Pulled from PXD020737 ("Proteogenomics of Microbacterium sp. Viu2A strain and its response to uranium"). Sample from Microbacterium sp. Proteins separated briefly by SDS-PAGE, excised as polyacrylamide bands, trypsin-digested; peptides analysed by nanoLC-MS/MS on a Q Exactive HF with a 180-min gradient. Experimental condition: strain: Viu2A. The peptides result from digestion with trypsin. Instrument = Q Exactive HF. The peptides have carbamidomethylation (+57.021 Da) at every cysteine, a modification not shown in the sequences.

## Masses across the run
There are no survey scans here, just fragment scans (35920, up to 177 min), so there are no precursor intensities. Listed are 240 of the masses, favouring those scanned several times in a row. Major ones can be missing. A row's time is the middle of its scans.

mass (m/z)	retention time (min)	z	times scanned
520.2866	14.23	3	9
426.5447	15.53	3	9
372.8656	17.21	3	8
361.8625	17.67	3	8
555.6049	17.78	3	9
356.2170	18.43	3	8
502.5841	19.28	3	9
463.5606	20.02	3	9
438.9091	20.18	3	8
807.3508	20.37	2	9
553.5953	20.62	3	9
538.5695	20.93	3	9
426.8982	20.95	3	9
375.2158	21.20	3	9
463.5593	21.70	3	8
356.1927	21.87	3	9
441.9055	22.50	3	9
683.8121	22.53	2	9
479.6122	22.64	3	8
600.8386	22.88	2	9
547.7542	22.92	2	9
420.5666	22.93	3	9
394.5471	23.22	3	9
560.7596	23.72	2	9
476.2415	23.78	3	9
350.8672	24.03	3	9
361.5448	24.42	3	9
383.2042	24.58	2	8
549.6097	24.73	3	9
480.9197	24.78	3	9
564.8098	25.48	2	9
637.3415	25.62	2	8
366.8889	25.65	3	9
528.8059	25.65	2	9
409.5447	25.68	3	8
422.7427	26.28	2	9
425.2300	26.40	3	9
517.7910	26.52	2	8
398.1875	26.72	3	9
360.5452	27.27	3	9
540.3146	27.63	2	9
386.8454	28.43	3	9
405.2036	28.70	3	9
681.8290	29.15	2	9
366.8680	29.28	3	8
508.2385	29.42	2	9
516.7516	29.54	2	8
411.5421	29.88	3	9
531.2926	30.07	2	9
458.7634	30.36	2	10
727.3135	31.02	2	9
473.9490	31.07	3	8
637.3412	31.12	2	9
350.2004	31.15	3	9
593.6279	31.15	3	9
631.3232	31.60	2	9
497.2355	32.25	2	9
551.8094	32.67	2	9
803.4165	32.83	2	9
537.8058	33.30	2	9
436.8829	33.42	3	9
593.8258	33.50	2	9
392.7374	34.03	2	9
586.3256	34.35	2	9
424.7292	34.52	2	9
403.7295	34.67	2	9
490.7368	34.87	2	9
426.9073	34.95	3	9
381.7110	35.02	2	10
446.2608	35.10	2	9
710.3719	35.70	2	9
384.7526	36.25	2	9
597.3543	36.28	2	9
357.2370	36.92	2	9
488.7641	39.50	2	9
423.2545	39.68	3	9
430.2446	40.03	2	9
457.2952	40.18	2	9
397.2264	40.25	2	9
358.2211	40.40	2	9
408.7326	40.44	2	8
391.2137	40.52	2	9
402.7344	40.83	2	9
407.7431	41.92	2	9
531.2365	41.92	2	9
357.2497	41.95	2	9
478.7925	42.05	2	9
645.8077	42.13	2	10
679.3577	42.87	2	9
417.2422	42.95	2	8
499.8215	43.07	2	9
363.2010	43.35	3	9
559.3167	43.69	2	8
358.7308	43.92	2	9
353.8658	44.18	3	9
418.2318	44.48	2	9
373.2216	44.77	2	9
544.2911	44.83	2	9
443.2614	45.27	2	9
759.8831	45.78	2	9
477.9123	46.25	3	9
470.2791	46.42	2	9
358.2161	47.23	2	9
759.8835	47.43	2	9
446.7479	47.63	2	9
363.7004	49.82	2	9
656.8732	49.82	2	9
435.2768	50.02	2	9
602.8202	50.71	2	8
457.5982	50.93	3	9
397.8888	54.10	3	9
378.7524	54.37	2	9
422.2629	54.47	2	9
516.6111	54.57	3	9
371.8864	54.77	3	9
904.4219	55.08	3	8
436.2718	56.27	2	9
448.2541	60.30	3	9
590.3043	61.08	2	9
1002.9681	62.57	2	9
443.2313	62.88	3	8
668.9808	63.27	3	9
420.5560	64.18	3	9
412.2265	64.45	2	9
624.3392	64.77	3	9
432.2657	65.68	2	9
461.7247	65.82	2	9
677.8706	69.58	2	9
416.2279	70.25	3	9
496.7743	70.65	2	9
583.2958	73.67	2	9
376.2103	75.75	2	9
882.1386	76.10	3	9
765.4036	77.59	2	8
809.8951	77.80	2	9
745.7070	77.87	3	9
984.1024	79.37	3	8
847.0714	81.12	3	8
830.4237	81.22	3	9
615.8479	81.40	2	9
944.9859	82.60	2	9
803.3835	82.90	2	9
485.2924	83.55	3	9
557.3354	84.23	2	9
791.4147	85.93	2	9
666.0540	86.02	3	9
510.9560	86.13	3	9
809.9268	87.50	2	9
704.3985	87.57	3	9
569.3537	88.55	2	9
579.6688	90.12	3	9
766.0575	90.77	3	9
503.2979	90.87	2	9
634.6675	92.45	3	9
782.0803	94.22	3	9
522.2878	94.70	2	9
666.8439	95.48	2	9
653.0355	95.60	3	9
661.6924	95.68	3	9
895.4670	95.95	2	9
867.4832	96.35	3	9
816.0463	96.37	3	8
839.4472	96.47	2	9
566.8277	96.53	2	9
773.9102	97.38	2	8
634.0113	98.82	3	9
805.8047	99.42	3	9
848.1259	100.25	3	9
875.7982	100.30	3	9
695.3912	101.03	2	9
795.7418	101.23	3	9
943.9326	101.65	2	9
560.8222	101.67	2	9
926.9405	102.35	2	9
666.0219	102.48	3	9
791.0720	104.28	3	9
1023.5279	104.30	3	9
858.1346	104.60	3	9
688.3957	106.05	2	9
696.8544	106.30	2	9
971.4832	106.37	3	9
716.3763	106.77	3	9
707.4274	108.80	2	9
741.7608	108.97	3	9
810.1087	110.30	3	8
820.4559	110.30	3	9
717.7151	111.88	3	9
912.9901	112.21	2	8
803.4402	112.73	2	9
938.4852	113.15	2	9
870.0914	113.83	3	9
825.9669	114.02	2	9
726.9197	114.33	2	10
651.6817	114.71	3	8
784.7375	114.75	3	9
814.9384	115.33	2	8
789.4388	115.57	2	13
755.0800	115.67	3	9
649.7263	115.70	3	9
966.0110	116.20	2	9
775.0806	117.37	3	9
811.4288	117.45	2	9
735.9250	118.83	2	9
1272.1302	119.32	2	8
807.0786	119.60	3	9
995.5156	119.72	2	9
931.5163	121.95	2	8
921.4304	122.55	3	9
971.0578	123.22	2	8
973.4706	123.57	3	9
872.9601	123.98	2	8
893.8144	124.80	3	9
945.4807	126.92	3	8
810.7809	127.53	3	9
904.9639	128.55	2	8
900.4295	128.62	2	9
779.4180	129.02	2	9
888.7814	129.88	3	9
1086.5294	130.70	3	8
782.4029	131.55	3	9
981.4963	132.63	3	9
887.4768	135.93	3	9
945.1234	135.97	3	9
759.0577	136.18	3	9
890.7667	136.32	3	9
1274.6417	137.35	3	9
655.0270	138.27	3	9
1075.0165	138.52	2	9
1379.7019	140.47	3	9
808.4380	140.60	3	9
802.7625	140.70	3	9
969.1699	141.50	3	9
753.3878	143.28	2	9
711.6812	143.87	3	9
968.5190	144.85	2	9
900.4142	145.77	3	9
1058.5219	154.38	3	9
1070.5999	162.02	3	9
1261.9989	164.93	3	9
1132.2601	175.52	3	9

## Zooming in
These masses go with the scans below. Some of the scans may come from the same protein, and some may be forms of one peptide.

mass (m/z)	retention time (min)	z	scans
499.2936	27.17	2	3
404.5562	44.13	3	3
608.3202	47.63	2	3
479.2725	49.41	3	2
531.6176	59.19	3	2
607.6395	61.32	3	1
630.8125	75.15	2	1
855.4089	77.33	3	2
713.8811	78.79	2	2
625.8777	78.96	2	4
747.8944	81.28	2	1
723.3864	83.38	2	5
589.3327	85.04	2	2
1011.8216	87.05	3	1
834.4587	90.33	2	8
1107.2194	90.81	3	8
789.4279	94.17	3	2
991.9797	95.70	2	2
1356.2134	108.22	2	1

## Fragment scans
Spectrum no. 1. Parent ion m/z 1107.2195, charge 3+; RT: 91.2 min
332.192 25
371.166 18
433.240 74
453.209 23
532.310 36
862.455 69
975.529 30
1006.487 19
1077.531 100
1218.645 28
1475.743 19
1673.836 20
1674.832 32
Interpreted peaks:
  332.192 y4
  371.166 internal QQN
  433.240 y5
  532.310 y6
  862.455 y9
  975.529 y10
  1006.487 b9
  1077.531 b10
  1673.836 y16
  1674.832 y16 isotope
Ranked matches: {"AGFKPDVQYAPASNTVAEQQNQIQAMVTGGAK": "90%"}
Source protein: Sugar ABC transporter substrate-binding protein (xylF, A0A4Y4BA09, Microbacterium maritypicum)

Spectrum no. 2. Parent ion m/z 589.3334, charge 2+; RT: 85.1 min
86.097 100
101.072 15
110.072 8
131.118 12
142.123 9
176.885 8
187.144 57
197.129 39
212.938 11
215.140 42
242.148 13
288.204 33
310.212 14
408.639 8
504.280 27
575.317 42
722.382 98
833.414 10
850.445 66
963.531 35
Interpreted peaks:
  86.097 immonium L/I
  101.072 immonium Q
  187.144 a2
  197.129 b2-H2O
  215.140 b2
  242.148 internal LQ
  288.204 y2
  310.212 b3-H2O
  504.280 y4
  575.317 y5
  722.382 y6
  833.414 y7-NH3
  850.445 y7
  963.531 y8
Ranked matches: {"LTLQFASELR": "99%"}
Source protein: Uncharacterized protein (NMQ05_10060, A0ACD4B1Q9, Microbacterium maritypicum)

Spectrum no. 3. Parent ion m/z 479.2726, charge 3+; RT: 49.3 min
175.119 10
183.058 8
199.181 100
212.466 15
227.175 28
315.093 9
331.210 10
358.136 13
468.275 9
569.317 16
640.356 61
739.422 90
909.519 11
Interpreted peaks:
  175.119 y1
  199.181 a2
  227.175 b2
  331.210 y3
  358.136 internal ADNG
  468.275 y4
  569.317 y5
  640.356 y6
  739.422 y7
  909.519 y9
Ranked matches: {"LLADNGIVATHGVR": "99%"}
Source protein: GntR family transcriptional regulator (PWF71_15265, A0AAJ6AMJ2, Microbacterium maritypicum)

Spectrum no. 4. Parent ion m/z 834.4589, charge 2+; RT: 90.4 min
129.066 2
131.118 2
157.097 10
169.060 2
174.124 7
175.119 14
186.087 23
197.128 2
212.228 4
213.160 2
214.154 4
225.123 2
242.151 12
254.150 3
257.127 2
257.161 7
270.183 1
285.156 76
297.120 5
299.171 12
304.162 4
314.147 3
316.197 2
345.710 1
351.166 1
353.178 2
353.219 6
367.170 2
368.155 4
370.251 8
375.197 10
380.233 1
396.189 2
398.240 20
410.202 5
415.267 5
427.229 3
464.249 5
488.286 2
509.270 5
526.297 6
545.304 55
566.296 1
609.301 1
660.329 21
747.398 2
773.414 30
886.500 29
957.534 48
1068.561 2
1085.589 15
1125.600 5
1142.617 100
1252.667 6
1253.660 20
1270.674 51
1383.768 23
Interpreted peaks:
  157.097 b2
  175.119 y1
  186.087 internal GQ
  214.154 internal QL-CO
  242.151 internal QL
  257.161 a3
  285.156 b3
  299.171 internal GQL
  304.162 y2
  314.147 internal QGQ
  375.197 y3
  380.233 b4-H2O
  398.240 b4
  427.229 internal GQLQ
  488.286 y4
  509.270 b5-NH3
  526.297 b5
  545.304 y5
  566.296 b6-NH3
  660.329 y6
  747.398 y14-H2O++
  773.414 y7
  886.500 y8
  957.534 y9
  1068.561 y10-NH3
  1085.589 y10
  1125.600 y11-NH3
  1142.617 y11
  1252.667 y12-H2O
  1253.660 y12-NH3
  1270.674 y12
  1383.768 y13
Ranked matches: {"VGQLQGQALLDGLAER": "99%"}
Source protein: Sugar ABC transporter substrate-binding protein (xylF, A0A4Y4BA09, Microbacterium maritypicum)

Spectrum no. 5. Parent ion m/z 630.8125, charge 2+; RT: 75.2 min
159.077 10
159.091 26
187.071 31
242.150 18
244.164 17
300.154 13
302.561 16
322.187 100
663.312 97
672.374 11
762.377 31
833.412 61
Interpreted peaks:
  159.077 a2
  187.071 b2
  242.150 internal LQ
  300.154 b3
  322.187 y2
  663.312 y5
  762.377 y6
  833.412 y7
Ranked matches: {"DALQAVPEDFR": "99%"}
Source protein: ECF RNA polymerase sigma factor SigR (sigR, A0A4Y4B8I7, Microbacterium maritypicum)

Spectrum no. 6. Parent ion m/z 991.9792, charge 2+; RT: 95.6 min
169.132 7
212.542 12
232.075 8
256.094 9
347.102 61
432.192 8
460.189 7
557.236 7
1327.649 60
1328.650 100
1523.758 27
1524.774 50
Interpreted peaks:
  232.075 b2
  347.102 b3
  432.192 a4
  460.189 b4
  557.236 b5
  1327.649 y12
  1523.758 y14
Ranked matches: {"ACDLPVPENDEAIAEALR": "90%"}
Source protein: Uncharacterized protein (NMQ05_10060, A0ACD4B1Q9, Microbacterium maritypicum)

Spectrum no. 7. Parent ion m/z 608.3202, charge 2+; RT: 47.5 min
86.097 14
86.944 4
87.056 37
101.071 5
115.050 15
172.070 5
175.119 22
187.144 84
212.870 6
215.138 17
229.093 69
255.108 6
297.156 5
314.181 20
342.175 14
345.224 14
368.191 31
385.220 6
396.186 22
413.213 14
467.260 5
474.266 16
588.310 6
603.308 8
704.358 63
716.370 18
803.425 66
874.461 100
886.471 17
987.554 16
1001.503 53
Interpreted peaks:
  86.097 immonium L/I
  87.056 a2
  115.050 b2
  172.070 internal GN
  175.119 y1
  229.093 b3
  314.181 a4
  342.175 b4
  345.224 y3
  385.220 a5
  396.186 b5-NH3
  413.213 b5
  474.266 y4
  603.308 y5
  704.358 y6
  803.425 y7
  874.461 y8
  987.554 y9
Ranked matches: {"GGNLAVTEEGIR": "99%"}
Source protein: Isoleucine--tRNA ligase (ileS, A0ACD4BAE7, Microbacterium maritypicum)

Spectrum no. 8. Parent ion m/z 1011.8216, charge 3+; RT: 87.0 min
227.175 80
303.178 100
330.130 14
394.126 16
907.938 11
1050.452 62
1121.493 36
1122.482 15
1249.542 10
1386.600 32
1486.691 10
Interpreted peaks:
  227.175 b2
  303.178 y2
  330.130 internal VDD
  394.126 internal DDY
  1050.452 y9
  1121.493 y10
  1249.542 y11
  1386.600 y12
Ranked matches: {"ILVDDYVTVSDGTGIVHQAPAYGEDDQR": "60%"}
Source protein: Isoleucine--tRNA ligase (ileS, A0ACD4BAE7, Microbacterium maritypicum), if the peptide is right

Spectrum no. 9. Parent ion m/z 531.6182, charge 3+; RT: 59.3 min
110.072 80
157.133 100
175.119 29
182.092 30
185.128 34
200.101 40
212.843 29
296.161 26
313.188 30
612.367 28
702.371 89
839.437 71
Interpreted peaks:
  110.072 immonium H
  157.133 internal AL-CO
  175.119 y1
  182.092 b2-H2O
  185.128 internal AL
  200.101 b2
  296.161 b3-NH3
  313.188 b3
  702.371 y6
  839.437 y7
Ranked matches: {"QALAQLEHEGLVER": "90%"}
Source protein: GntR family transcriptional regulator (PWF71_15265, A0AAJ6AMJ2, Microbacterium maritypicum)

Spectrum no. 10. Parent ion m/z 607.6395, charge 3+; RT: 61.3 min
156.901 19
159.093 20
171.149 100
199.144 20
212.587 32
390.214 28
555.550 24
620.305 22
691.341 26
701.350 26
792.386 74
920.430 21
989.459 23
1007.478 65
Interpreted peaks:
  159.093 immonium W
  171.149 a2
  199.144 b2
  390.214 y3
  620.305 y5
  691.341 y6
  701.350 b7
  792.386 y7
  989.459 y9-H2O
  1007.478 y9
Ranked matches: {"VVSGQTEISQTATEGWK": "99%"}
Source protein: Sugar ABC transporter substrate-binding protein (xylF, A0A4Y4BA09, Microbacterium maritypicum)

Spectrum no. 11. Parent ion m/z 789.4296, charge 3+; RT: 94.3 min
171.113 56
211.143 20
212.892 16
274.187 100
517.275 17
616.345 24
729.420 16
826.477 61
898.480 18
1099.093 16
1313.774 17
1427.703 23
Interpreted peaks:
  171.113 b2
  211.143 internal LP
  274.187 y2
  517.275 y5
  616.345 y6
  729.420 y7
  826.477 y8
  898.480 y18++
  1427.703 b15
Ranked matches: {"VAGTELGGVRIDSGDLPIVAGDVR": "90%"}
Source protein: Nicotinate phosphoribosyltransferase (MLI01_11820, A0A4Y4B7V3, Microbacterium maritypicum)

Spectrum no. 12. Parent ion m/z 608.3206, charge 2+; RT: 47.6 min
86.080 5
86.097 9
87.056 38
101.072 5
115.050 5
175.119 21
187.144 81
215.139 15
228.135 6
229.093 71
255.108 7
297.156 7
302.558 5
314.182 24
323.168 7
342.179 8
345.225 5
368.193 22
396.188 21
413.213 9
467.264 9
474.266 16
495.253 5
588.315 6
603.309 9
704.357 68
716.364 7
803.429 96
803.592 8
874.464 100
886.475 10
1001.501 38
The same precursor as scan 7 and at about the same time. The peaks in common include that scan's b5, y1, y3, y4, y5, y6, y7 and y8.
Interpreted peaks:
  86.097 immonium L/I
  87.056 a2
  115.050 b2
  175.119 y1
  228.135 internal NL
  229.093 b3
  314.182 a4
  342.179 b4
  345.225 y3
  396.188 b5-NH3
  413.213 b5
  474.266 y4
  495.253 b6-NH3
  603.309 y5
  704.357 y6
  803.429 y7
  874.464 y8
Ranked matches: {"GGNLAVTEEGIR": "99%"}
Source protein: Isoleucine--tRNA ligase (ileS, A0ACD4BAE7, Microbacterium maritypicum)

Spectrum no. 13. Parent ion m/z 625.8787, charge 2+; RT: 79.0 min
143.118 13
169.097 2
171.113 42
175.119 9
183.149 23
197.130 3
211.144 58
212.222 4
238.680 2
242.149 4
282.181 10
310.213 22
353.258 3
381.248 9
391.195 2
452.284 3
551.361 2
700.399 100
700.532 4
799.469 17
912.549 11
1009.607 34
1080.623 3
Interpreted peaks:
  143.118 a2
  169.097 internal AP
  171.113 b2
  175.119 y1
  183.149 internal PL-CO
  197.130 internal VP
  211.144 internal PL
  242.149 b3
  282.181 internal APL
  310.213 internal PLV
  381.248 internal APLV
  391.195 y3
  452.284 b5
  551.361 b6
  700.399 y6
  799.469 y7
  912.549 y8
  1009.607 y9
  1080.623 y10
Ranked matches: {"VAAPLVPLVSER": "99%"}
Source protein: Isoleucine--tRNA ligase (ileS, A0ACD4BAE7, Microbacterium maritypicum)

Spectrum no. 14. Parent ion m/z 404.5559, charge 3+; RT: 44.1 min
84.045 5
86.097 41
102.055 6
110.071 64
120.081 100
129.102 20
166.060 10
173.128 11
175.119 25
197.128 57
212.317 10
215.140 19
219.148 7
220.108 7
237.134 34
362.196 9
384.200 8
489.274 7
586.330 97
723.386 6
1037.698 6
Interpreted peaks:
  84.045 immonium E-H2O
  86.097 immonium L/I
  102.055 a1
  110.071 immonium H
  120.081 immonium F
  175.119 y1
  215.140 a2
  237.134 internal VH
  362.196 b6++
  489.274 b4
  586.330 y5
  723.386 b6
Ranked matches: {"ELFVHPNTVR": "90%"}
Source protein: Helix-turn-helix domain-containing protein (PWF71_07525, A0AAJ6ARS0, Microbacterium maritypicum)

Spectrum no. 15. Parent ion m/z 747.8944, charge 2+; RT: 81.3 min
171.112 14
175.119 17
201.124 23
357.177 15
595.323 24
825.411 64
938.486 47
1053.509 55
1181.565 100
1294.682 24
Interpreted peaks:
  171.112 internal LG
  175.119 y1
  201.124 b2
  357.177 internal LGAD
  595.323 y5
  825.411 y7
  938.486 y8
  1053.509 y9
  1181.565 y11
  1294.682 y12
Ranked matches: {"VTLGADLTEGSLYR": "99%"}
Source protein: GntR family transcriptional regulator (PWF71_15265, A0AAJ6AMJ2, Microbacterium maritypicum)

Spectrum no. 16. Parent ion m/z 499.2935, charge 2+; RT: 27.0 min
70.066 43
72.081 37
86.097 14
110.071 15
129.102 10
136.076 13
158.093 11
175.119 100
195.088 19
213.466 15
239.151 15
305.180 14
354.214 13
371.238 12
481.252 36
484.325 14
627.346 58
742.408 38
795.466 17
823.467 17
Interpreted peaks:
  70.066 immonium P
  72.081 immonium V
  86.097 immonium L/I
  158.093 y1-NH3
  175.119 y1
  239.151 b2-NH3
  354.214 y3-NH3
  371.238 y3
  484.325 y4
  627.346 b5
  742.408 y6
  795.466 a7
  823.467 b7
Ranked matches: {"VREELPVR": "99%"}
Source protein: Nicotinate phosphoribosyltransferase (MLI01_11820, A0A4Y4B7V3, Microbacterium maritypicum)

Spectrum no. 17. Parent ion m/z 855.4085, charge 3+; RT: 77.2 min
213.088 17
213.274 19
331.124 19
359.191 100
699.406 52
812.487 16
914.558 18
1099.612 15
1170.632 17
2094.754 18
Interpreted peaks:
  213.088 internal PD
  331.124 b4
  359.191 y3
  699.406 y7
  812.487 y8
  1099.612 y11
  1170.632 y12
Ranked matches: {"GGDTGSGSGDEAKGFAADATIGVALPDK": "60%"}
Source protein: Sugar ABC transporter substrate-binding protein (xylF, A0A4Y4BA09, Microbacterium maritypicum), if the peptide is right

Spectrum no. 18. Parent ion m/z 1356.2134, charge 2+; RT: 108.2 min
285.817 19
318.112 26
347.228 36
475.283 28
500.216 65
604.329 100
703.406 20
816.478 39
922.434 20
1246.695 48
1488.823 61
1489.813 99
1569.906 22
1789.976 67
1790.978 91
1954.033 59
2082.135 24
Interpreted peaks:
  318.112 internal MEG
  347.228 y3
  475.283 y4
  500.216 b5-H2O
  604.329 y5
  703.406 y6
  816.478 y7
  922.434 b8
  1246.695 y11
  1488.823 y13
  1489.813 y13 isotope
  1789.976 y16
  1790.978 y16 isotope
Ranked matches: {"SIMEGIQYSTINKDTTLLVEQSIK": "90%"}
Source protein: Sugar ABC transporter substrate-binding protein (xylF, A0A4Y4BA09, Microbacterium maritypicum)

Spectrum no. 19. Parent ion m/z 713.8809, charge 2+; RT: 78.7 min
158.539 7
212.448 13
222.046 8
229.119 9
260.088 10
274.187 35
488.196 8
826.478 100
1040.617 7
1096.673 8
Interpreted peaks:
  229.119 b2
  260.088 internal DSG
  274.187 y2
  488.196 b5
  826.478 y8
Ranked matches: {"IDSGDLPIVAGDVR": "90%"}
Source protein: Nicotinate phosphoribosyltransferase (MLI01_11820, A0A4Y4B7V3, Microbacterium maritypicum)

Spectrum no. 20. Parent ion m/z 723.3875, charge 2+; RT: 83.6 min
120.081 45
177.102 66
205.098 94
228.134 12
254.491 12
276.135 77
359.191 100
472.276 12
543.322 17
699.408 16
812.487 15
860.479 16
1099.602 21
Interpreted peaks:
  120.081 immonium F
  177.102 a2
  205.098 b2
  228.134 internal GVA
  276.135 b3
  359.191 y3
  472.276 y4
  543.322 y5
  699.408 y7
  812.487 y8
  1099.602 y11
Ranked matches: {"GFAADATIGVALPDK": "99%"}
Source protein: Sugar ABC transporter substrate-binding protein (xylF, A0A4Y4BA09, Microbacterium maritypicum)

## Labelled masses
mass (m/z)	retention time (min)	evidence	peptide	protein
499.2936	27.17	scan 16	VREELPVR	Nicotinate phosphoribosyltransferase (A0A4Y4B7V3)
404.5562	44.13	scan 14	ELFVHPNTVR	Helix-turn-helix domain-containing protein (A0AAJ6ARS0)
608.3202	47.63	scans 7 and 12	GGNLAVTEEGIR	ileS
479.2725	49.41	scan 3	LLADNGIVATHGVR	GntR family transcriptional regulator (A0AAJ6AMJ2)
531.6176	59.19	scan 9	QALAQLEHEGLVER	GntR family transcriptional regulator (A0AAJ6AMJ2)
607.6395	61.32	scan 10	VVSGQTEISQTATEGWK	xylF
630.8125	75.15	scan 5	DALQAVPEDFR	sigR
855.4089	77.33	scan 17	GGDTGSGSGDEAKGFAADATIGVALPDK (uncertain)	xylF, if the peptide is right
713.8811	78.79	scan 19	IDSGDLPIVAGDVR	Nicotinate phosphoribosyltransferase (A0A4Y4B7V3)
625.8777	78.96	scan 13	VAAPLVPLVSER	ileS
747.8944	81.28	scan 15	VTLGADLTEGSLYR	GntR family transcriptional regulator (A0AAJ6AMJ2)
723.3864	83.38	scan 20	GFAADATIGVALPDK	xylF
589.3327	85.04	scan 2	LTLQFASELR	Uncharacterized protein (A0ACD4B1Q9)
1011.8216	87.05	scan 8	ILVDDYVTVSDGTGIVHQAPAYGEDDQR (uncertain)	ileS, if the peptide is right
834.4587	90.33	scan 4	VGQLQGQALLDGLAER	xylF
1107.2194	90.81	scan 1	AGFKPDVQYAPASNTVAEQQNQIQAMVTGGAK	xylF
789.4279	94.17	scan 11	VAGTELGGVRIDSGDLPIVAGDVR	Nicotinate phosphoribosyltransferase (A0A4Y4B7V3)
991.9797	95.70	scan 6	ACDLPVPENDEAIAEALR	Uncharacterized protein (A0ACD4B1Q9)
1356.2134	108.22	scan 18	SIMEGIQYSTINKDTTLLVEQSIK	xylF

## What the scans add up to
- Scans 1, 4, 10, 18 and 20: 5 peptides of Sugar ABC transporter substrate-binding protein (xylF, A0A4Y4BA09, Microbacterium maritypicum). These scans cover residues 40-54, 73-104, 154-169, 212-228 and 289-312 of its 371 residues. Scan 17 may belong here too.
- Scans 2 and 6: 2 peptides of Uncharacterized protein (NMQ05_10060, A0ACD4B1Q9, Microbacterium maritypicum). These scans cover residues 258-285 of its 317 residues.
- Scans 3, 9 and 15: 3 peptides of GntR family transcriptional regulator (PWF71_15265, A0AAJ6AMJ2, Microbacterium maritypicum). These scans cover residues 58-71 and 162-189 of its 270 residues.
- Scans 7, 12 and 13: 2 peptides of Isoleucine--tRNA ligase (ileS, A0ACD4BAE7, Microbacterium maritypicum). These scans cover residues 690-701 and 819-830 of its 1129 residues. Scan 8 may belong here too.
- Scans 11, 16 and 19: 3 peptides of Nicotinate phosphoribosyltransferase (MLI01_11820, A0A4Y4B7V3, Microbacterium maritypicum). These scans cover residues 242-265 and 415-422 of its 441 residues.